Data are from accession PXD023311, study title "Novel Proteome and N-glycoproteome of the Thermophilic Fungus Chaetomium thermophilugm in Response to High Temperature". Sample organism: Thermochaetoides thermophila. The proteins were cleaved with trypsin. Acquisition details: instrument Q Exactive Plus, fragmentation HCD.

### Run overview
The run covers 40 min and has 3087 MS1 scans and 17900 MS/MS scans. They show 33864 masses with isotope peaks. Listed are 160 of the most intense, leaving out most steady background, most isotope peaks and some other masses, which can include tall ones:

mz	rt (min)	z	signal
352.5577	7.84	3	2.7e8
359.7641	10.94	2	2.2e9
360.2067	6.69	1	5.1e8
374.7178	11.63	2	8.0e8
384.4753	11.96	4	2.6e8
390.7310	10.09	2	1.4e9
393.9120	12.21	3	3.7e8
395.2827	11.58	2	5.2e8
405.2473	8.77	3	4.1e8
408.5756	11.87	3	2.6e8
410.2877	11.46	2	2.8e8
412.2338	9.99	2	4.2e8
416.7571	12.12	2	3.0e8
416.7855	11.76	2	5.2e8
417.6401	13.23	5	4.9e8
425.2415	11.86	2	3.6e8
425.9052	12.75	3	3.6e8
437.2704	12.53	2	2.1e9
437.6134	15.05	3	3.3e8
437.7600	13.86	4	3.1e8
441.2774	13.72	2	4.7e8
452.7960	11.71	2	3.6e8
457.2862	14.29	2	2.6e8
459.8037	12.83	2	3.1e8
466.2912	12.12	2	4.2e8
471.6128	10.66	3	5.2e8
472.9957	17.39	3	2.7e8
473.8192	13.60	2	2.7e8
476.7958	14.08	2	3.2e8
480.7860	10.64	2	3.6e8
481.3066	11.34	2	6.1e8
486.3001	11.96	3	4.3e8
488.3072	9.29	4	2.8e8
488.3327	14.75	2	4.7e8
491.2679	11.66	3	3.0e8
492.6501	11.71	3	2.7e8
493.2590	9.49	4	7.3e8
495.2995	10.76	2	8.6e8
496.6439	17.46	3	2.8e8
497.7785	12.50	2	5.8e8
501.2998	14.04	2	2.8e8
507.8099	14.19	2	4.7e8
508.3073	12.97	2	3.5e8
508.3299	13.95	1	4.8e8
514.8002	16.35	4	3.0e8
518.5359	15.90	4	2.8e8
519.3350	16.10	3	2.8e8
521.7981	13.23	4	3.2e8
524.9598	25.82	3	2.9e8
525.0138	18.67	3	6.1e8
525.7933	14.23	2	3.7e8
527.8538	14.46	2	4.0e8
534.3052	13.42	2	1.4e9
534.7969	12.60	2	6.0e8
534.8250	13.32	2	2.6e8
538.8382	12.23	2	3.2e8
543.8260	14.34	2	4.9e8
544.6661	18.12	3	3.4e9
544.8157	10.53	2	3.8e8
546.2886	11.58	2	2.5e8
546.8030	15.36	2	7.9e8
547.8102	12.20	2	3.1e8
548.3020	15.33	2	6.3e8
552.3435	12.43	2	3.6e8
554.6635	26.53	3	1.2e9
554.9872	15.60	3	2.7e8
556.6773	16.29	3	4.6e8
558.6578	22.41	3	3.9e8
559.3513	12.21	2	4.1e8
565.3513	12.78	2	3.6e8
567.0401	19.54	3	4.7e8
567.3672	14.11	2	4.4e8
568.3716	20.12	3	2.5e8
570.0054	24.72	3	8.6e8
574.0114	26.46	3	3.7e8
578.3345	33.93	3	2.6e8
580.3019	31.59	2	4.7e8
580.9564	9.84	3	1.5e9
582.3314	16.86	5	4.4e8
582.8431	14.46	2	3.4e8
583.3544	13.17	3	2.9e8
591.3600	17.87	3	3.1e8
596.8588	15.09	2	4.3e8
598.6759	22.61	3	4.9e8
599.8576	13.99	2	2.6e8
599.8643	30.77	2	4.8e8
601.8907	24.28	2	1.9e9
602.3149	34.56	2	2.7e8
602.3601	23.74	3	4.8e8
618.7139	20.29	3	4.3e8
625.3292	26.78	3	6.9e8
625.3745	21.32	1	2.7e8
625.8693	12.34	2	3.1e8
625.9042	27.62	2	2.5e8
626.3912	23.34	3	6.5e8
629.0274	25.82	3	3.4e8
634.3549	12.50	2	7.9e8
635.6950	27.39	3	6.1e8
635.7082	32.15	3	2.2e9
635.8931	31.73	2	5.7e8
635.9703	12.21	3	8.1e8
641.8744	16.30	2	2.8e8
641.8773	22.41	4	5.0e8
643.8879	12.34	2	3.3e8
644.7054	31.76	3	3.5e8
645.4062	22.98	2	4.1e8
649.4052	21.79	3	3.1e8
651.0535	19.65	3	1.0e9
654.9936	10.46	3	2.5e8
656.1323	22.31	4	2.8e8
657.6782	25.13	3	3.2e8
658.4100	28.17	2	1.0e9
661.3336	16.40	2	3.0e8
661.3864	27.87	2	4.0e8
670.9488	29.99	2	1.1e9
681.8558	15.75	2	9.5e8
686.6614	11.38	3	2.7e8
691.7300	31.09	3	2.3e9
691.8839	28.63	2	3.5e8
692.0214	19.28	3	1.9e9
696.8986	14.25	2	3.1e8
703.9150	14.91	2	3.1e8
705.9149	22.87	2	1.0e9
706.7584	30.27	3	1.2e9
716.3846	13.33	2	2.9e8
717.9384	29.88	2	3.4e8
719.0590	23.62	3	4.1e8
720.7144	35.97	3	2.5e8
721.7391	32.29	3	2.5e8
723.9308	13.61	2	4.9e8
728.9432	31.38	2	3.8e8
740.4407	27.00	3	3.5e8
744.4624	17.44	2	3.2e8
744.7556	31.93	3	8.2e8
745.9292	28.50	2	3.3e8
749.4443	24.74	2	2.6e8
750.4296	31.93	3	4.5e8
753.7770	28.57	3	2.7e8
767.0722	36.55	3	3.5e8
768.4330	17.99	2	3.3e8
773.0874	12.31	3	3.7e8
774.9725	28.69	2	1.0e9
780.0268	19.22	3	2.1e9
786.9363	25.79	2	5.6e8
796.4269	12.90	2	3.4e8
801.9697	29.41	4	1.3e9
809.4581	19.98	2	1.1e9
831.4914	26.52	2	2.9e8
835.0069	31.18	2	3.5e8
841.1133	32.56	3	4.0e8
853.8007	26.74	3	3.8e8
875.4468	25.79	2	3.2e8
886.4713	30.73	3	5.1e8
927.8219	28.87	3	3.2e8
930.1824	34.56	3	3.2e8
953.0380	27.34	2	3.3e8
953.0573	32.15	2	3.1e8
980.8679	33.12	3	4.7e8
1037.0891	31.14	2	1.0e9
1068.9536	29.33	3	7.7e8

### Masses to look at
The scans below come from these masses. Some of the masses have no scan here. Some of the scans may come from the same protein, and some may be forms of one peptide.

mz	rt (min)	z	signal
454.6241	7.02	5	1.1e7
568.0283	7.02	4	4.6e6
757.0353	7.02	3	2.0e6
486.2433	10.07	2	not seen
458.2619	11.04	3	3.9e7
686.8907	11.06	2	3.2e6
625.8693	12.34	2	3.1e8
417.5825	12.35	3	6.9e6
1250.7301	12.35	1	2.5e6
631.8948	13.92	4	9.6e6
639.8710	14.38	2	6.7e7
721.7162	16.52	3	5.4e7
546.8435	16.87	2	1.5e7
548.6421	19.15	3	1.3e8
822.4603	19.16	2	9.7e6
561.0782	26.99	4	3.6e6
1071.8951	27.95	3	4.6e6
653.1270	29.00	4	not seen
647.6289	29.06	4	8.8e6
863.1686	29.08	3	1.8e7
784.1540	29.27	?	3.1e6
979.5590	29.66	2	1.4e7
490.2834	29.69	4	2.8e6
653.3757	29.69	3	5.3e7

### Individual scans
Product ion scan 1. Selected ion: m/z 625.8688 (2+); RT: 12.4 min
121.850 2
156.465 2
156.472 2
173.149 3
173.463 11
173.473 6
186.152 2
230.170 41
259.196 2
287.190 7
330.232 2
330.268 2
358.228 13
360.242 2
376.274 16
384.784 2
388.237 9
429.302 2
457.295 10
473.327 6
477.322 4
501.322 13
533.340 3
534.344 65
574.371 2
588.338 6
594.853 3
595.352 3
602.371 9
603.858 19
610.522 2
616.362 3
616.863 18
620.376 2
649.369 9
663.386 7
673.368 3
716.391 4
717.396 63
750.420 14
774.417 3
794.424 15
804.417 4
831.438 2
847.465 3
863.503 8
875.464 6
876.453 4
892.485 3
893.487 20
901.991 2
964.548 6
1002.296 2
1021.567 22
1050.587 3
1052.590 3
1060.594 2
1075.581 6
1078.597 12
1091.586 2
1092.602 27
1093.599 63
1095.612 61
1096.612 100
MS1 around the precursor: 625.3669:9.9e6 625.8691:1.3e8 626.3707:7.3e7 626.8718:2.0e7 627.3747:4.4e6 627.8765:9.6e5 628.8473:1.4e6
Leading candidate: [+229.1629]-GTLTDGTK[+229.1629]
Probability correct: 99%
Source protein: peptidylprolyl isomerase (CTHT_0068320, G0SH14, Chaetomium thermophilum)
Interpreted peaks:
- 534.344: y3
- 717.396: b5
- 230.170: tag ion
- 616.863: precursor-H2O 2+
- 376.274: y1
- 750.420: y5
- 501.322: b3
- 388.237: b2
- 602.371: b4
- 649.369: y4
- 863.503: y6
- 287.190: b1
- 875.464: b7
- 473.327: a3
- 964.548: y7
- 477.322: y2
- 847.465: a7
- 774.417: b6
- 360.242: a2
- 259.196: a1
- 574.371: a4

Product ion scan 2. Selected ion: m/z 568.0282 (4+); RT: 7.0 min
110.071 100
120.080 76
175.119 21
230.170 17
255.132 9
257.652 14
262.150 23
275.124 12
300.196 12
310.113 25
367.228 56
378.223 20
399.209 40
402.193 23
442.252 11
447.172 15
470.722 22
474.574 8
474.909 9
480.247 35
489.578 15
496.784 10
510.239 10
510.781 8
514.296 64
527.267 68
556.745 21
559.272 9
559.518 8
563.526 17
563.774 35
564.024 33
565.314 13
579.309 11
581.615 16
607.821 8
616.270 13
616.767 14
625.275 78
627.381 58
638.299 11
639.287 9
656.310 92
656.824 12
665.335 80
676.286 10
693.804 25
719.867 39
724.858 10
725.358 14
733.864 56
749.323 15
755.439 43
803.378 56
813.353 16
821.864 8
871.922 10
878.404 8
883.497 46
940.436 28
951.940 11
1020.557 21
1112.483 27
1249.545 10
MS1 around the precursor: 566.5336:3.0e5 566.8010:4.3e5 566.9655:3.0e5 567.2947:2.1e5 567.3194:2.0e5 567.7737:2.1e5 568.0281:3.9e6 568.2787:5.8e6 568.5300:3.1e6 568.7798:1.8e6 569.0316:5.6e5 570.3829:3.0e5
Leading candidate: [+229.1629]-HFLQQHHGDHFEQHSR
Probability correct: 99%
Source protein: Phosphotransferase (CTHT_0014980, G0S1V6, Chaetomium thermophilum)
Interpreted peaks:
- 110.071: immonium H
- 656.310: y5
- 665.335: b9 2+
- 625.275: y10 2+
- 120.080: immonium F
- 527.267: y4
- 514.296: b2
- 627.381: b3
- 367.228: b1
- 733.864: b10 2+
- 803.378: y6
- 883.497: b5
- 755.439: b4
- 399.209: y3
- 563.774: precursor-NH3 4+
- 564.024: precursor-NH3 4+ isotope
- 940.436: y7
- 1112.483: y9
- 310.113: internal HGD
- 693.804: y11 2+
- 262.150: y2
- 402.193: y6 2+
- 470.722: y7 2+
- 556.745: y9 2+
- 1020.557: b6
- 175.119: y1
- 378.223: b4 2+
- 230.170: tag ion
- 563.526: precursor-H2O 4+
- 581.615: b12 3+
- 813.353: y13-NH3 2+
- 489.578: b10 3+
- 749.323: y12-NH3 2+
- 447.172: internal HHGD
- 616.767: y10-NH3 2+
- 257.652: b2 2+
- 725.358: b10-NH3 2+
- 616.270: y10-H2O 2+
- 656.824: b9-NH3 2+
- 275.124: internal HH
- 951.940: y15 2+
- 442.252: b5 2+
- 579.309: b7 2+
- 638.299: y5-H2O
- 871.922: b12 2+
- 724.858: b10-H2O 2+
- 510.239: y4-NH3
- 1249.545: y10
- 639.287: y5-NH3
- 255.132: y4-H2O 2+
- 510.781: b6 2+
- 821.864: y13 2+
- 607.821: b8 2+
- 878.404: y14 2+

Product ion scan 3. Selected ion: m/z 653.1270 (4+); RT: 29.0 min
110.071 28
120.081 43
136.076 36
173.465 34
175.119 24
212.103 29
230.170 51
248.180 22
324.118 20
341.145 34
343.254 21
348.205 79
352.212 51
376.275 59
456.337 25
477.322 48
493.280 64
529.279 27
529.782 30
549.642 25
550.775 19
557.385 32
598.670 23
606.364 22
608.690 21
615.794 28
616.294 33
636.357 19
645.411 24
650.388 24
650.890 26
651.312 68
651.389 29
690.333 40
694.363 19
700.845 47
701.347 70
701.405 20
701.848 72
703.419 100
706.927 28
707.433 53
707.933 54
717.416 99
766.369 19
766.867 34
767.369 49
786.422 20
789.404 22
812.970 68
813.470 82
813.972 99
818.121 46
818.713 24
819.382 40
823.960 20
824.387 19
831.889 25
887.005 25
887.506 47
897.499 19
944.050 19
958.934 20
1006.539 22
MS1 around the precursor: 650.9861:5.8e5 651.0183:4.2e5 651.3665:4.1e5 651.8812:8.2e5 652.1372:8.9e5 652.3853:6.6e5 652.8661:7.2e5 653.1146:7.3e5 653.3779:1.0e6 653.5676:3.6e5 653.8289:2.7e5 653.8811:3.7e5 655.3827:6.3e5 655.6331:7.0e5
Leading candidate: [+229.1629]-QAELDK[+229.1629]GVLPDFLPETK[+229.1629], carrying a sodium ion in place of a proton (+21.982 Da) at an undetermined site
Probability correct: 90%
Source protein: Malate synthase (CTHT_0012510, G0S166, Chaetomium thermophilum)
Interpreted peaks:
- 703.419: y4
- 376.275: y1
- 352.212: y4 2+
- 230.170: tag ion
- 477.322: y2
- 120.081: immonium F
- 651.389: b8 2+ 2nd isotope
- 706.927: b9 2+
- 650.890: b8 2+ isotope
- 650.388: b8 2+
- 606.364: y3
- 608.690: y12 3+
- 823.960: b11 2+
- 786.422: b5
- 897.499: b12 2+

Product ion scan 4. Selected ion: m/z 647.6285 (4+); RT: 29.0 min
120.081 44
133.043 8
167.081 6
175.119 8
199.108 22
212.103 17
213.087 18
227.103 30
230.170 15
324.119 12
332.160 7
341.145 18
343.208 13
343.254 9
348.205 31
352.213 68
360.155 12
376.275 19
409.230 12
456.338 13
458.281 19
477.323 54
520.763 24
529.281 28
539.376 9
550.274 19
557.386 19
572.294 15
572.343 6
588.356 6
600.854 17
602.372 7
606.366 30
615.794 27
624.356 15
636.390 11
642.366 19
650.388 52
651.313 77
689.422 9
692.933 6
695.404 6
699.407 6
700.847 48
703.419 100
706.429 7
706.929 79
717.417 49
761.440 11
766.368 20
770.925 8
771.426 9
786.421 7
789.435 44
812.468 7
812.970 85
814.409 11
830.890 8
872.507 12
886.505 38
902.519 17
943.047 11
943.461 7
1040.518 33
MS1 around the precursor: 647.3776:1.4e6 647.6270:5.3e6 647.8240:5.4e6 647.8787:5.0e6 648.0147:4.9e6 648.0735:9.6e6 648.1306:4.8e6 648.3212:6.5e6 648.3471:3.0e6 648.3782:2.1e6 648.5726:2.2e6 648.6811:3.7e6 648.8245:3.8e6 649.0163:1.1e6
Against scan 3, the neutral mass is about 21.99 Da lighter. The peaks in common include that scan's b5, b8 2+, b9 2+, y1, y2, y3, y4 and y4 2+. Shifted by that mass, divided by the ion's charge: that scan's b11 2+ to 812.970, b12 2+ to 886.505.
Leading candidate: [+229.1629]-QAELDK[+229.1629]GVLPDFLPETK[+229.1629]
Probability correct: 99%
Source protein: Malate synthase (CTHT_0012510, G0S166, Chaetomium thermophilum)
Interpreted peaks:
- 703.419: y4
- 812.970: b11 2+
- 706.929: b9 2+
- 352.213: y4 2+
- 477.323: y2
- 650.388: b8 2+
- 120.081: immonium F
- 886.505: b12 2+
- 227.103: internal PE
- 606.366: y3
- 199.108: internal PE-CO
- 376.275: y1
- 213.087: internal PD
- 600.854: b7 2+
- 230.170: tag ion
- 343.208: y4-H2O 2+
- 360.155: internal PDF
- 943.047: b13 2+
- 786.421: b5
- 588.356: y3-H2O
- 572.343: b6 2+

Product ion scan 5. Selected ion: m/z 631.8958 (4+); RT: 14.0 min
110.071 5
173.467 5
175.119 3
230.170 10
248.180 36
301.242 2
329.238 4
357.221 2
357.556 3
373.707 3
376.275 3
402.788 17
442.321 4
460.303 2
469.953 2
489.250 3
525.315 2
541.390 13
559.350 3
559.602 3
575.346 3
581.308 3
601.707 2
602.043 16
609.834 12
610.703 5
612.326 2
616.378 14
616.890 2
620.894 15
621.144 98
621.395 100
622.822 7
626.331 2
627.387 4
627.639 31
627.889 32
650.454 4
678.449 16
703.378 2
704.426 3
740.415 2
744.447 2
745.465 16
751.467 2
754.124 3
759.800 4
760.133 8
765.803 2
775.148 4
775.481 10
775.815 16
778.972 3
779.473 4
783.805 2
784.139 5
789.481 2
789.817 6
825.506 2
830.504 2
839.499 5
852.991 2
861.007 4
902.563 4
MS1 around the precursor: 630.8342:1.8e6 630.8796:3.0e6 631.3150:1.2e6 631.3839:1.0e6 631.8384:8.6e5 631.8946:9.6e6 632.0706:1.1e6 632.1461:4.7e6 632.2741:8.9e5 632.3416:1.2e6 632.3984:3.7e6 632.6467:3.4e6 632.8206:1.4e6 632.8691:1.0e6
Leading candidate: [+229.1629]-VIVHPSIK[+229.1629]TD[+57.0215]DAK[+229.1629]K[+229.1629]
Probability correct: 65%
Next best: [+229.1629]-VIVHPSIK[+229.1629]TDD[+57.0215]AK[+229.1629]K[+229.1629], probability 5%
Source protein: Putative mitochondrial peroxiredoxin prx1 protein (CTHT_0047710, G0SAT5, Chaetomium thermophilum), if the peptide is right
Interpreted peaks, taking the likeliest candidate:
- 627.889: precursor-NH3 4+ isotope
- 627.639: precursor-NH3 4+
- 402.788: y3 2+
- 678.449: b4
- 616.378: y10 3+
- 541.390: b3
- 775.481: y7 2+
- 230.170: tag ion
- 110.071: immonium H
- 442.321: b2
- 650.454: a4
- 329.238: b1
- 861.007: b11 2+
- 902.563: y4-NH3
- 627.387: precursor-H2O 4+
- 376.275: y1
- 460.303: y4 2+
- 744.447: internal IK[+229.1629]TD[+57.0215]
- 301.242: a1

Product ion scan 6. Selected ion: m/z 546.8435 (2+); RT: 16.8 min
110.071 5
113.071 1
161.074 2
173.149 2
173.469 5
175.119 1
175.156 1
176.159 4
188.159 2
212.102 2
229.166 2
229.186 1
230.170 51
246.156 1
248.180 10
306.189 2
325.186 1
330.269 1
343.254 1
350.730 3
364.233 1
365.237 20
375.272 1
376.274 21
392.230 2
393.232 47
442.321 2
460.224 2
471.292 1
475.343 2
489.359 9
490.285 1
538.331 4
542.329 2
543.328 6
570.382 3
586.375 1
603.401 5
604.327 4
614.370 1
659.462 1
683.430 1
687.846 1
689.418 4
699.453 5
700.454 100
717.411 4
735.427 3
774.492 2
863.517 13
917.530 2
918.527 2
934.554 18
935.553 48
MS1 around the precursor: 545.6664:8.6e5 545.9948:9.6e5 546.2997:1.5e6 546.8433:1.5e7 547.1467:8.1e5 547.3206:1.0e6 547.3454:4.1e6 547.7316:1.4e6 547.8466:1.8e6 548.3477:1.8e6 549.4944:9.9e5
Leading candidate: unidentified

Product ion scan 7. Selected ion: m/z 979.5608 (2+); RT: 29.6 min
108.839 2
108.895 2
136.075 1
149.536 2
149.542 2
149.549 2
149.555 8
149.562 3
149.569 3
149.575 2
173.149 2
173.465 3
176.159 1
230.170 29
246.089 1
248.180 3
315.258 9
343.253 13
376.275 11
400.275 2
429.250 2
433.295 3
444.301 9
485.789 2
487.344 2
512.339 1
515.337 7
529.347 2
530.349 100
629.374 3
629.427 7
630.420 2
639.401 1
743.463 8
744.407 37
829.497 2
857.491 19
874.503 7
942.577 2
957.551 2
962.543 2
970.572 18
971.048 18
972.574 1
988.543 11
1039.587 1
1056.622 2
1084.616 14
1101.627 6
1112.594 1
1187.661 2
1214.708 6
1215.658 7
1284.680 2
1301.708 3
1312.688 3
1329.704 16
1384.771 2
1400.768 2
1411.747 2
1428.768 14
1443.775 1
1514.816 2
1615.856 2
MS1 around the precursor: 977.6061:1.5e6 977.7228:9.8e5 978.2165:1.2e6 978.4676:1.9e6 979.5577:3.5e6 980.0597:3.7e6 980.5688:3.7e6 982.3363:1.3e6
Leading candidate: [+229.1629]-ITANDLLNMNVPGK[+229.1629]
Probability correct: 99%
Source protein: Malate synthase (CTHT_0012510, G0S166, Chaetomium thermophilum)
Interpreted peaks:
- 530.349: y3
- 744.407: b5
- 230.170: tag ion
- 857.491: b6
- 971.048: precursor-NH3 2+
- 970.572: b7
- 1329.704: b10
- 1084.616: b8
- 1428.768: b11
- 343.253: b1
- 988.543: y7
- 376.275: y1
- 444.301: b2
- 315.258: a1
- 743.463: y5
- 1215.658: b9
- 515.337: b3
- 874.503: y6
- 1101.627: y8
- 1214.708: y9
- 629.374: b4
- 433.295: y2
- 1301.708: a10
- 1411.747: b11-NH3
- 1400.768: a11
- 942.577: a7
- 487.344: a3
- 829.497: a6
- 1615.856: y13
- 1187.661: a9
- 1056.622: a8
- 1514.816: y12
- 1443.775: y11
- 246.089: internal NM
- 512.339: y3-H2O

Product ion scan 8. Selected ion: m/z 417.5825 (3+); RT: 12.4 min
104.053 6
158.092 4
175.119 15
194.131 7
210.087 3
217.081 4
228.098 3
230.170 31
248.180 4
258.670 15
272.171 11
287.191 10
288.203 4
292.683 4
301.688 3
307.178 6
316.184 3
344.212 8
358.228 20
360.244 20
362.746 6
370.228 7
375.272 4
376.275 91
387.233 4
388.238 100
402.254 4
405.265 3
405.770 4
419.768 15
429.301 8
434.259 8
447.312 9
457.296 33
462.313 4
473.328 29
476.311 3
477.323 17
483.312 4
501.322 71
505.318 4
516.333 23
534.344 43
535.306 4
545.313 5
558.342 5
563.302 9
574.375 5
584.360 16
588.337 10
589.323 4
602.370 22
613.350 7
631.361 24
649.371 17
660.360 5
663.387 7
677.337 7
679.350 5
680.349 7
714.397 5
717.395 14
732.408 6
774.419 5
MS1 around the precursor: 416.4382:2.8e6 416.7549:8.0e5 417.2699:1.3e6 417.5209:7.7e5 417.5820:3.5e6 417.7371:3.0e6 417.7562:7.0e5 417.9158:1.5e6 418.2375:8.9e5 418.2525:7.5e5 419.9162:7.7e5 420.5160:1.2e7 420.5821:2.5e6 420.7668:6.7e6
Same neutral mass as scan 1, in a different charge state and at about the same time. Recurring here: that scan's b3, b4, b5, b6, y1, y2, y3 and y4.
Leading candidate: [+229.1629]-GTLTDGTK[+229.1629]
Probability correct: 99%
Source protein: peptidylprolyl isomerase (CTHT_0068320, G0SH14, Chaetomium thermophilum)
Interpreted peaks:
- 388.238: b2
- 376.275: y1
- 501.322: b3
- 534.344: y3
- 230.170: tag ion
- 473.328: a3
- 631.361: y4-H2O
- 516.333: y3-H2O
- 602.370: b4
- 360.244: a2
- 477.323: y2
- 649.371: y4
- 584.360: b4-H2O
- 258.670: y3-H2O 2+
- 717.395: b5
- 287.191: b1
- 370.228: b2-H2O
- 732.408: y5-H2O
- 574.375: a4
- 774.419: b6
- 483.312: b3-H2O
- 217.081: internal TD
- 316.184: y4-H2O 2+

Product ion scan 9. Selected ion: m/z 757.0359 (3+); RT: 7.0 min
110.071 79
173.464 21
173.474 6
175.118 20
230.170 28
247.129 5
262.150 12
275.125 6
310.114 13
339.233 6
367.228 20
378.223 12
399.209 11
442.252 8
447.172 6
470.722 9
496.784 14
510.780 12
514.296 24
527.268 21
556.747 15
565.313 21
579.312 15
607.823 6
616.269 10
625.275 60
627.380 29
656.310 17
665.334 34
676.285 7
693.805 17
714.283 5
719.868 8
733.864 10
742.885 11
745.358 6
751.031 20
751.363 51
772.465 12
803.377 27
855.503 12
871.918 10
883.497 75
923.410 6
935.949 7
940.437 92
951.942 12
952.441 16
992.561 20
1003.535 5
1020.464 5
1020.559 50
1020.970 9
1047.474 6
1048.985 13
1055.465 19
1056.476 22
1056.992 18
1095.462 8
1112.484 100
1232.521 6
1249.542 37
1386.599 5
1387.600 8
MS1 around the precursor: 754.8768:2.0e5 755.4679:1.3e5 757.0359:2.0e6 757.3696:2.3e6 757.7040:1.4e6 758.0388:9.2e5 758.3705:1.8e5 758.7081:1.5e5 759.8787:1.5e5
The same neutral mass as scan 2, in a different charge state and at about the same time. Shared peaks include scan 2's y7, y7 2+, y9, y9 2+, y10, y10 2+, y11 2+ and y15 2+.
Leading candidate: [+229.1629]-HFLQQHHGDHFEQHSR
Probability correct: 99%
Source protein: Phosphotransferase (CTHT_0014980, G0S1V6, Chaetomium thermophilum)
Interpreted peaks:
- 1112.484: y9
- 940.437: y7
- 110.071: immonium H
- 883.497: b5
- 625.275: y10 2+
- 751.363: precursor-NH3 3+
- 1020.559: b6
- 1249.542: y10
- 665.334: b9 2+
- 627.380: b3
- 230.170: tag ion
- 803.377: y6
- 514.296: b2
- 1056.476: y8 isotope
- 527.268: y4
- 751.031: precursor-H2O 3+
- 367.228: b1
- 992.561: a6
- 175.118: y1
- 1055.465: y8
- 693.805: y11 2+
- 656.310: y5
- 952.441: y15 2+ isotope
- 579.312: b7 2+
- 556.747: y9 2+
- 310.114: internal HGD
- 510.780: b6 2+
- 951.942: y15 2+
- 262.150: y2
- 378.223: b4 2+
- 855.503: a5
- 399.209: y3
- 871.918: b12 2+
- 616.269: y10-H2O 2+
- 733.864: b10 2+
- 470.722: y7 2+
- 442.252: b5 2+
- 1387.600: y11 isotope
- 1095.462: y9-NH3
- 935.949: b13 2+
- 447.172: internal HHGD
- 1232.521: y10-NH3
- 339.233: a1
- 607.823: b8 2+
- 275.125: internal HH
- 923.410: y7-NH3
- 1386.599: y11
- 1003.535: b6-NH3
- 247.129: internal HH-CO

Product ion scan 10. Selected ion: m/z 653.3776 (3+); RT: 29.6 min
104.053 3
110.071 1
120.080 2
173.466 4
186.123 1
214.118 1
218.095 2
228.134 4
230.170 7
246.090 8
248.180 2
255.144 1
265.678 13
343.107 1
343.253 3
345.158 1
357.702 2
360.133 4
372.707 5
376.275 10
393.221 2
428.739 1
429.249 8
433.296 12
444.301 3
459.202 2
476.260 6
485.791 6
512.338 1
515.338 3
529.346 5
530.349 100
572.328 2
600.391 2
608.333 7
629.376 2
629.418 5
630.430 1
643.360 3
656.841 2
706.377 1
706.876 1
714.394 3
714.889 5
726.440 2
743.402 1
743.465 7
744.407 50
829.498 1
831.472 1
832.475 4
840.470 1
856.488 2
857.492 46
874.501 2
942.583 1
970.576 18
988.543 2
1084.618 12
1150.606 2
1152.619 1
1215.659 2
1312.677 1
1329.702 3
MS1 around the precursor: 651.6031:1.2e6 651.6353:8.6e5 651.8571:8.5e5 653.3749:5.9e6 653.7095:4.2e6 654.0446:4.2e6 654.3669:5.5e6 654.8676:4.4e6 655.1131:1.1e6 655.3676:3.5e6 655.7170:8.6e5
Same neutral mass as scan 7, in a different charge state and at about the same time. Shared peaks include scan 7's b9, b10, y1, y2, y3, y5, y6 and y7.
Leading candidate: [+229.1629]-ITANDLLNMNVPGK[+229.1629]
Probability correct: 99%
Source protein: Malate synthase (CTHT_0012510, G0S166, Chaetomium thermophilum)
Interpreted peaks:
- 530.349: y3
- 744.407: b5
- 857.492: b6
- 970.576: b7
- 265.678: y3 2+
- 1084.618: b8
- 433.296: y2
- 376.275: y1
- 246.090: internal NM
- 230.170: tag ion
- 743.465: y5
- 629.418: y4
- 228.134: internal LN
- 360.133: internal NMN
- 515.338: b3
- 343.253: b1
- 1329.702: b10
- 444.301: b2
- 104.053: immonium M
- 629.376: b4
- 218.095: internal NM-CO
- 874.501: y6
- 459.202: internal NMNV
- 988.543: y7
- 1215.659: b9
- 726.440: y5-NH3
- 1312.677: b10-NH3
- 942.583: a7
- 186.123: internal NV-CO
- 214.118: internal NV
- 840.470: b6-NH3
- 512.338: y3-H2O
- 345.158: internal MNV
- 829.498: a6

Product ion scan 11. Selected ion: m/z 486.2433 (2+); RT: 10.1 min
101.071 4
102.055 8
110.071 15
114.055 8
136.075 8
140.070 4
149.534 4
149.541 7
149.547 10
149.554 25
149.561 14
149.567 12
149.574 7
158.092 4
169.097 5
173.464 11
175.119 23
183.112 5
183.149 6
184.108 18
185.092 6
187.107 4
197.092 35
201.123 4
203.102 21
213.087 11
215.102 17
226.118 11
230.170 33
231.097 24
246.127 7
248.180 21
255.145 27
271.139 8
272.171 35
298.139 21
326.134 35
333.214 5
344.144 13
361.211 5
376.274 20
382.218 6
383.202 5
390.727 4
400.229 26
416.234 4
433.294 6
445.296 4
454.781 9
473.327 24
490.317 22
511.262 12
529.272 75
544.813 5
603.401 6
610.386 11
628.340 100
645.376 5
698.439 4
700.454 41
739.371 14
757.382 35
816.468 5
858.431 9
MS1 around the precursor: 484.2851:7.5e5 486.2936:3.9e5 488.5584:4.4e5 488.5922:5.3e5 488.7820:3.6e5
Leading candidate: [+42.0106]-ATEVEQPR
Probability correct: 99%
Source protein: Putative mitochondrial peroxiredoxin prx1 protein (CTHT_0047710, G0SAT5, Chaetomium thermophilum)
Interpreted peaks:
- 628.340: y5
- 529.272: y4
- 272.171: y2
- 326.134: b3-H2O
- 757.382: y6
- 197.092: b2-H2O
- 255.145: y2-NH3
- 400.229: y3
- 231.097: internal TE
- 175.119: y1
- 203.102: internal TE-CO
- 215.102: b2
- 739.371: y6-H2O
- 344.144: b3
- 511.262: y4-H2O
- 226.118: internal QP
- 213.087: internal TE-H2O
- 858.431: y7
- 102.055: immonium E
- 114.055: b1
- 382.218: y3-H2O
- 383.202: y3-NH3
- 187.107: a2
- 101.071: immonium Q
- 158.092: y1-NH3

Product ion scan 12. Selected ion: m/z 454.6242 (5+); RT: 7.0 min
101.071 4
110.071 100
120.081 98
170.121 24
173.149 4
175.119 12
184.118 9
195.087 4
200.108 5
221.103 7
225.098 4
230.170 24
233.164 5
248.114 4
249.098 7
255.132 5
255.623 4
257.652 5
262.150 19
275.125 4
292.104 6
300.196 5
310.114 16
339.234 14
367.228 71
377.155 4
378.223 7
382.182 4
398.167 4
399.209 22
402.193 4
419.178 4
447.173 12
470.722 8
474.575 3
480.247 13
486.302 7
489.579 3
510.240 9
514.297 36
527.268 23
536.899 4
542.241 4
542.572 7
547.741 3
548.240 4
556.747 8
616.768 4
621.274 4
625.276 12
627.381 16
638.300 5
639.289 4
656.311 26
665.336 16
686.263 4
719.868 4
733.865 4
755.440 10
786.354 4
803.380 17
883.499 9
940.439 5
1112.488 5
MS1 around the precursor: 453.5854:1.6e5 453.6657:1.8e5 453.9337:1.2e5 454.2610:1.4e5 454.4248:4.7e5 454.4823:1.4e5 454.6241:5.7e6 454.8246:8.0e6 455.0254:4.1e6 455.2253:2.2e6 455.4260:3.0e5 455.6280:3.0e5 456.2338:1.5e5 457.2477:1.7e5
Same neutral mass as scan 2, at another charge and at about the same time. Shared peaks include scan 2's y5, y6, y6 2+, y7, y7 2+, y9, y9 2+ and y10 2+.
Leading candidate: [+229.1629]-HFLQQHHGDHFEQHSR
Probability correct: 99%
Source protein: Phosphotransferase (CTHT_0014980, G0S1V6, Chaetomium thermophilum)
Interpreted peaks:
- 110.071: immonium H
- 120.081: immonium F
- 367.228: b1
- 514.297: b2
- 656.311: y5
- 230.170: tag ion
- 527.268: y4
- 399.209: y3
- 262.150: y2
- 803.380: y6
- 310.114: internal HGD
- 627.381: b3
- 665.336: b9 2+
- 339.234: a1
- 625.276: y10 2+
- 175.119: y1
- 447.173: internal HHGD
- 755.440: b4
- 510.240: y4-NH3
- 184.118: b1 2+
- 883.499: b5
- 556.747: y9 2+
- 470.722: y7 2+
- 378.223: b4 2+
- 486.302: a2
- 638.300: y5-H2O
- 257.652: b2 2+
- 940.439: y7
- 200.108: y3 2+
- 255.132: y4-H2O 2+
- 1112.488: y9
- 255.623: y4-NH3 2+
- 225.098: internal HS
- 275.125: internal HH
- 616.768: y10-NH3 2+
- 195.087: internal HG
- 382.182: y3-NH3
- 733.865: b10 2+
- 101.071: immonium Q
- 402.193: y6 2+
- 548.240: y13 3+
- 639.289: y5-NH3
- 786.354: y6-NH3
- 489.579: b10 3+
- 547.741: y9-H2O 2+

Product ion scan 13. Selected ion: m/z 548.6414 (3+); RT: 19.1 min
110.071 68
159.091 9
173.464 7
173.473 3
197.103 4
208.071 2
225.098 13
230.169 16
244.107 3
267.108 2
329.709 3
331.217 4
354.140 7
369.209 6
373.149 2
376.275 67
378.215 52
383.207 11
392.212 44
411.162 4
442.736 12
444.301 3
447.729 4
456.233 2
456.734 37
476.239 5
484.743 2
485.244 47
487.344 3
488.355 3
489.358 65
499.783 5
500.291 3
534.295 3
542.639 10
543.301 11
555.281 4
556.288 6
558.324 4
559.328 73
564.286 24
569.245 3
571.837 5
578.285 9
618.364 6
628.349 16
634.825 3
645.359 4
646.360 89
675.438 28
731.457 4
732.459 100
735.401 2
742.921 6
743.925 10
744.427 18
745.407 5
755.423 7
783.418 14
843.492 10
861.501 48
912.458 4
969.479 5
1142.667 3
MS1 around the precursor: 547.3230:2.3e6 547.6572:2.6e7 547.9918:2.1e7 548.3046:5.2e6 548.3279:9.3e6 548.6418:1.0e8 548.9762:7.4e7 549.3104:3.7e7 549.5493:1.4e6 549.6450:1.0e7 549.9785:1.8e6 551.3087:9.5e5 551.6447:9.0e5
Leading candidate: [+229.1629]-TLDSHEGWIK[+229.1629]
Probability correct: 99%
Source protein: Putative mitochondrial peroxiredoxin prx1 protein (CTHT_0047710, G0SAT5, Chaetomium thermophilum)
Interpreted peaks:
- 732.459: y4
- 646.360: b4
- 559.328: b3
- 110.071: immonium H
- 376.275: y1
- 489.358: y2
- 861.501: y5
- 485.244: b7 2+
- 392.212: b5 2+
- 456.734: b6 2+
- 675.438: y3
- 628.349: b4-H2O
- 230.169: tag ion
- 783.418: b5
- 225.098: internal SH
- 383.207: b5-H2O 2+
- 543.301: y7 2+
- 843.492: y5-H2O
- 542.639: precursor-H2O 3+
- 159.091: immonium W
- 578.285: b8 2+
- 755.423: a5
- 354.140: internal SHE
- 618.364: a4
- 499.783: y6 2+
- 969.479: b7
- 476.239: b7-H2O 2+
- 447.729: b6-H2O 2+
- 331.217: b1
- 411.162: internal SHEG
- 197.103: internal SH-CO
- 912.458: b6
- 444.301: b2
- 634.825: b9 2+
- 329.709: y3-NH3 2+
- 244.107: internal GW
- 534.295: y7-H2O 2+
- 267.108: internal HE
- 373.149: internal EGW

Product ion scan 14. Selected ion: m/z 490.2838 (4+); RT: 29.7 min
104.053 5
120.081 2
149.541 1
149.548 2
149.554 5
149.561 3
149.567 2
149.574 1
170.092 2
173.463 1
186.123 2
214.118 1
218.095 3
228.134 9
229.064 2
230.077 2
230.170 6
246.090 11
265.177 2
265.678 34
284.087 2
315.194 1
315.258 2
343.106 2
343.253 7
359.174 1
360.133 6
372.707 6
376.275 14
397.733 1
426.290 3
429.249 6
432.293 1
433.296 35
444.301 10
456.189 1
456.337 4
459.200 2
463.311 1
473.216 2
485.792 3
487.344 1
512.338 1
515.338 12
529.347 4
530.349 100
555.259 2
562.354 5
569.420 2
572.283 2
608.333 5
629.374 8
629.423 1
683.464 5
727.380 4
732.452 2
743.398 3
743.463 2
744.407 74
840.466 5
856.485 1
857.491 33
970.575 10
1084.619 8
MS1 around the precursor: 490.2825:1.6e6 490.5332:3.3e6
The same neutral mass as scan 7, at another charge and at about the same time. Recurring here: scan 7's b5, b6, b7, b8, y1, y2, y3 and y5.
Leading candidate: [+229.1629]-ITANDLLNMNVPGK[+229.1629]
Probability correct: 99%
Source protein: Malate synthase (CTHT_0012510, G0S166, Chaetomium thermophilum)
Interpreted peaks:
- 530.349: y3
- 744.407: b5
- 433.296: y2
- 265.678: y3 2+
- 857.491: b6
- 376.275: y1
- 515.338: b3
- 246.090: internal NM
- 444.301: b2
- 970.575: b7
- 228.134: internal LN
- 1084.619: b8
- 343.253: b1
- 230.170: tag ion
- 360.133: internal NMN
- 840.466: b6-NH3
- 104.053: immonium M
- 727.380: b5-NH3
- 218.095: internal NM-CO
- 426.290: b2-H2O
- 459.200: internal NMNV
- 315.258: a1
- 743.463: y5
- 473.216: internal LNMN
- 186.123: internal NV-CO
- 230.077: internal ND
- 214.118: internal NV
- 487.344: a3
- 359.174: internal LNM
- 512.338: y3-H2O
- 629.423: y4

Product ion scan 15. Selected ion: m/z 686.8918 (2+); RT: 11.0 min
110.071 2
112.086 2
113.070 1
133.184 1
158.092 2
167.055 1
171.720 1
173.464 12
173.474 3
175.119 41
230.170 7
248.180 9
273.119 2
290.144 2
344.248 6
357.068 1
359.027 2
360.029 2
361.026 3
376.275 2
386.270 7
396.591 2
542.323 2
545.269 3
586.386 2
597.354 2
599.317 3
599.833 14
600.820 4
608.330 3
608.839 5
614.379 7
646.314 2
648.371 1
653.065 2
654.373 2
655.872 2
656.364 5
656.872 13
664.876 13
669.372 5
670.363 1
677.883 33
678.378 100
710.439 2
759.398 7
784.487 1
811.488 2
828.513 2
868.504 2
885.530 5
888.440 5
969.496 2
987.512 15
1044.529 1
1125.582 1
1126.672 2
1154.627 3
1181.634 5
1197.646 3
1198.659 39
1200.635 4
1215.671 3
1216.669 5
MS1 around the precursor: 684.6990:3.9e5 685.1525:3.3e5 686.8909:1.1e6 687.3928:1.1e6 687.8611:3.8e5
Leading candidate: [+229.1629]-RVEITGPTDR
Probability correct: 99%
Source protein: Malate synthase (CTHT_0012510, G0S166, Chaetomium thermophilum)
Interpreted peaks:
- 678.378: precursor-NH3 2+
- 175.119: y1
- 1198.659: b9
- 677.883: precursor-H2O 2+
- 987.512: y9
- 599.833: b9 2+
- 386.270: b1
- 614.379: b3
- 759.398: y7
- 230.170: tag ion
- 888.440: y8
- 1181.634: b9-NH3
- 885.530: b6
- 545.269: y5
- 868.504: b6-NH3
- 646.314: y6
- 273.119: y2-NH3
- 597.354: b3-NH3
- 811.488: b5-NH3
- 586.386: a3
- 112.086: immonium R-NH3
- 828.513: b5
- 969.496: y9-H2O
- 710.439: b4-NH3
- 542.323: b8 2+
- 158.092: y1-NH3
- 290.144: y2

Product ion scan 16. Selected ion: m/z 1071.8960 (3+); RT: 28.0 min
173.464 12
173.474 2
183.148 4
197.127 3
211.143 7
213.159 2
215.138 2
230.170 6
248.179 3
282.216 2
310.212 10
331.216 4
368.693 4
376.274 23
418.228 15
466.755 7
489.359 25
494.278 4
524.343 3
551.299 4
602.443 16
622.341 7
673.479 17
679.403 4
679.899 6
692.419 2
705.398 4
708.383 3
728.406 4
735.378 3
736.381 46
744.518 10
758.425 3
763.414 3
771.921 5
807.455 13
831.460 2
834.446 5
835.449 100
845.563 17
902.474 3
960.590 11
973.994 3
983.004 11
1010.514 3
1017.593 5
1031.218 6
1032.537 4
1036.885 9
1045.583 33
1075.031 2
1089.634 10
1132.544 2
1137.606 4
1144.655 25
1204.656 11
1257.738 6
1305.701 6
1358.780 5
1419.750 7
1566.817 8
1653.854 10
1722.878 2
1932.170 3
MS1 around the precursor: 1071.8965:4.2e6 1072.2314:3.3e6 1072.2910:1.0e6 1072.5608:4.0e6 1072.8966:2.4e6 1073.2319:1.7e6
Leading candidate: none found

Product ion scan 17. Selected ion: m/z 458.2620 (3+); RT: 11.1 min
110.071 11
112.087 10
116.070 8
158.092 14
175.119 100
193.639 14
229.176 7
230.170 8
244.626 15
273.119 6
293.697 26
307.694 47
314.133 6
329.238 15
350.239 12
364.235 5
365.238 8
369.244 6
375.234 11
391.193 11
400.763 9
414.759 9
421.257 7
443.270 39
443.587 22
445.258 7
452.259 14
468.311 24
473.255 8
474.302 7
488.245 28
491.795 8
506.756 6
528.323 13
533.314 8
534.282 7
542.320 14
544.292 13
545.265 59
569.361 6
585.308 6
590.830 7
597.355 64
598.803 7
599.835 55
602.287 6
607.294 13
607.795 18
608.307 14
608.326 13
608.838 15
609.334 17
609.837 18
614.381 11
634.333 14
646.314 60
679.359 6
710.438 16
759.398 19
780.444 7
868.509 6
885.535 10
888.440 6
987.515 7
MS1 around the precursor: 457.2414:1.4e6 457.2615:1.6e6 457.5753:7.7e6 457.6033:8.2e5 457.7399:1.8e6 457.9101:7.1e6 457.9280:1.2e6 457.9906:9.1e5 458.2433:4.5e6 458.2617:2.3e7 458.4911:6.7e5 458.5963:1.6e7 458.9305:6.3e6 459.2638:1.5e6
Same neutral mass as scan 15, in a different charge state and at about the same time. Shared peaks include scan 15's b8 2+, b9 2+, y1, y5, y6, y7, y8 and y9.
Leading candidate: [+229.1629]-RVEITGPTDR
Probability correct: 99%
Source protein: Malate synthase (CTHT_0012510, G0S166, Chaetomium thermophilum)
Interpreted peaks:
- 175.119: y1
- 597.355: b3-NH3
- 646.314: y6
- 545.265: y5
- 599.835: b9 2+
- 307.694: b3 2+
- 443.270: b6 2+
- 488.245: y4
- 468.311: b2-NH3
- 759.398: y7
- 710.438: b4-NH3
- 244.626: y4 2+
- 158.092: y1-NH3
- 193.639: b1 2+
- 452.259: precursor-H2O 3+
- 542.320: b8 2+
- 614.381: b3
- 391.193: y3
- 112.087: immonium R-NH3
- 885.535: b6
- 414.759: b5 2+
- 230.170: tag ion
- 491.795: b7 2+
- 533.314: b8-H2O 2+
- 987.515: y9
- 590.830: b9-H2O 2+
- 888.440: y8
- 868.509: b6-NH3
- 273.119: y2-NH3
- 314.133: internal PTD
- 364.235: b4 2+

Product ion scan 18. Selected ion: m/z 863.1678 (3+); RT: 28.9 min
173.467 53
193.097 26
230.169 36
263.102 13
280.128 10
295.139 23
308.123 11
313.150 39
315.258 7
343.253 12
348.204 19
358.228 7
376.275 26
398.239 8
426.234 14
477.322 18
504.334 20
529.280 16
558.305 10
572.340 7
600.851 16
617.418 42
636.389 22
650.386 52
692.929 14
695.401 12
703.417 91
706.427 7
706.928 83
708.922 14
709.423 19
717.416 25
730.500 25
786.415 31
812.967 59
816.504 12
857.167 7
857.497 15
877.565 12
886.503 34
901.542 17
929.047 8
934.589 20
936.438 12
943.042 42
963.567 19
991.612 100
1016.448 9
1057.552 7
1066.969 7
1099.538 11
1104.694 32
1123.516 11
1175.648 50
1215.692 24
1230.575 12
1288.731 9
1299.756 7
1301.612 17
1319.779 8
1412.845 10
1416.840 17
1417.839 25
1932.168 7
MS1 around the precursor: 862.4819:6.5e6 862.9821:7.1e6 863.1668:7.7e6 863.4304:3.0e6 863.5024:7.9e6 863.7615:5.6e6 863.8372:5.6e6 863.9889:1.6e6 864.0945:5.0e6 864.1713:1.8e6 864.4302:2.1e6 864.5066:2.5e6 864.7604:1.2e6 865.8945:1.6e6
The same neutral mass as scan 4, at another charge and at about the same time. Shared peaks include scan 4's b8 2+, b9 2+, b11 2+, b12 2+, b13 2+, y1, y2 and y4.
Leading candidate: [+229.1629]-QAELDK[+229.1629]GVLPDFLPETK[+229.1629]
Probability correct: 99%
Source protein: Malate synthase (CTHT_0012510, G0S166, Chaetomium thermophilum)
Interpreted peaks:
- 703.417: y4
- 706.928: b9 2+
- 812.967: b11 2+
- 650.386: b8 2+
- 1175.648: y8
- 943.042: b13 2+
- 230.169: tag ion
- 886.503: b12 2+
- 786.415: b5
- 376.275: y1
- 963.567: y6
- 477.322: y2
- 901.542: y12 2+
- 600.851: b7 2+
- 857.497: precursor-NH3 3+
- 263.102: internal DF
- 816.504: y5
- 1412.845: b9
- 558.305: b3
- 1288.731: y9
- 572.340: b6 2+
- 358.228: b1
- 857.167: precursor-H2O 3+
- 1299.756: b8

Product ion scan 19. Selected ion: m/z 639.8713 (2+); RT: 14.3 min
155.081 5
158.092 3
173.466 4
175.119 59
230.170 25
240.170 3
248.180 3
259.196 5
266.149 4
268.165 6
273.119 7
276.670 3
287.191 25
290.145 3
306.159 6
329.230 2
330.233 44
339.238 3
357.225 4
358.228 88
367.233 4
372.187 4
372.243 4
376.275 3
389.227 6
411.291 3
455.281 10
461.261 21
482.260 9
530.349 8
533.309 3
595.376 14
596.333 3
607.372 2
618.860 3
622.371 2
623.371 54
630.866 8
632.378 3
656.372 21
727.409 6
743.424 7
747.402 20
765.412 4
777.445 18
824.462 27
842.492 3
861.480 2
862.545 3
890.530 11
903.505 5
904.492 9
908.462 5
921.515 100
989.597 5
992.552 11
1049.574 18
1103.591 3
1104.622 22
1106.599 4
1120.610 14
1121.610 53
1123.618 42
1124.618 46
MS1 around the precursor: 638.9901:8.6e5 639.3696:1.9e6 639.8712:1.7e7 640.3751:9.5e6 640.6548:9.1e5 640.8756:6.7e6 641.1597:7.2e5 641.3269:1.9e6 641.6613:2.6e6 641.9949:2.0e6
Leading candidate: [+229.1629]-GAPPAPGLVDR
Probability correct: 99%
Source protein: Malate synthase (CTHT_0012510, G0S166, Chaetomium thermophilum)
Interpreted peaks:
- 921.515: y9
- 358.228: b2
- 175.119: y1
- 623.371: b5
- 330.233: a2
- 824.462: y8
- 230.170: tag ion
- 287.191: b1
- 1104.622: b10
- 461.261: y9 2+
- 656.372: y6
- 777.445: b7
- 595.376: a5
- 890.530: b8
- 992.552: y10
- 455.281: b3
- 482.260: internal PGLVD
- 904.492: y9-NH3
- 630.866: precursor-H2O 2+
- 273.119: y2-NH3
- 268.165: internal PGL
- 727.409: y7
- 155.081: internal PG
- 989.597: b9
- 903.505: y9-H2O
- 259.196: a1
- 367.233: internal PGLV
- 266.149: internal APP
- 372.187: y3-NH3
- 158.092: y1-NH3
- 290.145: y2
- 533.309: internal PPAPGL

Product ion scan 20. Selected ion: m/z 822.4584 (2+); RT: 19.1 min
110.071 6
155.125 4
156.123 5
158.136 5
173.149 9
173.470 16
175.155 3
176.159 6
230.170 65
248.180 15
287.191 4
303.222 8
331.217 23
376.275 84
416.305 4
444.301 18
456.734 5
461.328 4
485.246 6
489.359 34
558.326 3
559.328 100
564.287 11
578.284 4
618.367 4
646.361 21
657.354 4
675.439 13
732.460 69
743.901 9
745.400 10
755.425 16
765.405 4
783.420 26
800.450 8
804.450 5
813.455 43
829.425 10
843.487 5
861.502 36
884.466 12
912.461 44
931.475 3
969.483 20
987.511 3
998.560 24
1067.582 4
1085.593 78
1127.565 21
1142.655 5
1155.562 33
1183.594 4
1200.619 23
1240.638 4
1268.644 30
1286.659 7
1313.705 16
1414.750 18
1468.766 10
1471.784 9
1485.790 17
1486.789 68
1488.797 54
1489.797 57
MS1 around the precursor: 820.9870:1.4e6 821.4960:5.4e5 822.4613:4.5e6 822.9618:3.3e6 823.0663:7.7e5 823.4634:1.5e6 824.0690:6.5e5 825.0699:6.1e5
Same neutral mass as scan 13, in a different charge state and at about the same time. The peaks in common include that scan's b7, b7 2+, b8 2+, y1, y2, y3, y4 and y5.
Leading candidate: [+229.1629]-TLDSHEGWIK[+229.1629]
Probability correct: 99%
Source protein: Putative mitochondrial peroxiredoxin prx1 protein (CTHT_0047710, G0SAT5, Chaetomium thermophilum)
Interpreted peaks:
- 559.328: b3
- 376.275: y1
- 1085.593: y7
- 732.460: y4
- 230.170: tag ion
- 912.461: b6
- 813.455: precursor-H2O 2+
- 861.502: y5
- 489.359: y2
- 1155.562: b8
- 1268.644: b9
- 783.420: b5
- 998.560: y6
- 1200.619: y8
- 331.217: b1
- 646.361: b4
- 1127.565: a8
- 969.483: b7
- 444.301: b2
- 755.425: a5
- 1313.705: y9
- 675.439: y3
- 884.466: a6
- 303.222: a1
- 485.246: b7 2+
- 110.071: immonium H
- 843.487: y5-H2O
- 456.734: b6 2+
- 618.367: a4
- 657.354: y9 2+
- 765.405: b5-H2O
- 416.305: a2
- 1183.594: y8-NH3
- 578.284: b8 2+
- 1067.582: y7-H2O

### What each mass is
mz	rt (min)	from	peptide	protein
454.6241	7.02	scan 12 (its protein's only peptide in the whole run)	[+229.1629]-HFLQQHHGDHFEQHSR	Phosphotransferase (G0S1V6) (rests on one peptide)
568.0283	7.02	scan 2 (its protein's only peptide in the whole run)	[+229.1629]-HFLQQHHGDHFEQHSR	Phosphotransferase (G0S1V6) (rests on one peptide)
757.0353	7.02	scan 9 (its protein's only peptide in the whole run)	[+229.1629]-HFLQQHHGDHFEQHSR	Phosphotransferase (G0S1V6) (rests on one peptide)
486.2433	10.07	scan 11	[+42.0106]-ATEVEQPR	Putative mitochondrial peroxiredoxin prx1 protein (G0SAT5)
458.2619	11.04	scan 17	[+229.1629]-RVEITGPTDR	Malate synthase (G0S166)
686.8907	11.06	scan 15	[+229.1629]-RVEITGPTDR	Malate synthase (G0S166)
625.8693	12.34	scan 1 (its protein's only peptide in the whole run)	[+229.1629]-GTLTDGTK[+229.1629]	peptidylprolyl isomerase (G0SH14) (rests on one peptide)
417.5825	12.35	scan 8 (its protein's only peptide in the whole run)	[+229.1629]-GTLTDGTK[+229.1629]	peptidylprolyl isomerase (G0SH14) (rests on one peptide)
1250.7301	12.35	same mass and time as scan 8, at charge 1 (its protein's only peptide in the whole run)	[+229.1629]-GTLTDGTK[+229.1629]	peptidylprolyl isomerase (G0SH14) (rests on one peptide)
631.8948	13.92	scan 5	[+229.1629]-VIVHPSIK[+229.1629]TD[+57.0215]DAK[+229.1629]K[+229.1629] (uncertain)	Putative mitochondrial peroxiredoxin prx1 protein (G0SAT5), if the peptide is right
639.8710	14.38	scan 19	[+229.1629]-GAPPAPGLVDR	Malate synthase (G0S166)
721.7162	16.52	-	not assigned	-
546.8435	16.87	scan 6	not assigned	-
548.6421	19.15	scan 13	[+229.1629]-TLDSHEGWIK[+229.1629]	Putative mitochondrial peroxiredoxin prx1 protein (G0SAT5)
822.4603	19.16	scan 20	[+229.1629]-TLDSHEGWIK[+229.1629]	Putative mitochondrial peroxiredoxin prx1 protein (G0SAT5)
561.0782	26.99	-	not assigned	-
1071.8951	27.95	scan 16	not assigned	-
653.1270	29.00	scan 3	[+229.1629]-QAELDK[+229.1629]GVLPDFLPETK[+229.1629] with a sodium ion in place of a proton (+21.982 Da); the site is not settled	Malate synthase (G0S166)
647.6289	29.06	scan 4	[+229.1629]-QAELDK[+229.1629]GVLPDFLPETK[+229.1629]	Malate synthase (G0S166)
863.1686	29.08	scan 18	[+229.1629]-QAELDK[+229.1629]GVLPDFLPETK[+229.1629]	Malate synthase (G0S166)
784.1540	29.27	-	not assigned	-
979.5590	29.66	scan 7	[+229.1629]-ITANDLLNMNVPGK[+229.1629]	Malate synthase (G0S166)
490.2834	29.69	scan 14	[+229.1629]-ITANDLLNMNVPGK[+229.1629]	Malate synthase (G0S166)
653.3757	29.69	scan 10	[+229.1629]-ITANDLLNMNVPGK[+229.1629]	Malate synthase (G0S166)

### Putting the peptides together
- Scans 3, 4, 7, 10, 14, 15, 17, 18 and 19: 4 peptides of Malate synthase (CTHT_0012510, G0S166, Chaetomium thermophilum). These scans cover residues 55-71, 81-101 and 401-414 of its 542 residues.
- Scans 11, 13 and 20: 2 peptides of Putative mitochondrial peroxiredoxin prx1 protein (CTHT_0047710, G0SAT5, Chaetomium thermophilum). These scans cover residues 2-9 and 80-89 of its 225 residues. Scan 5 may belong here too.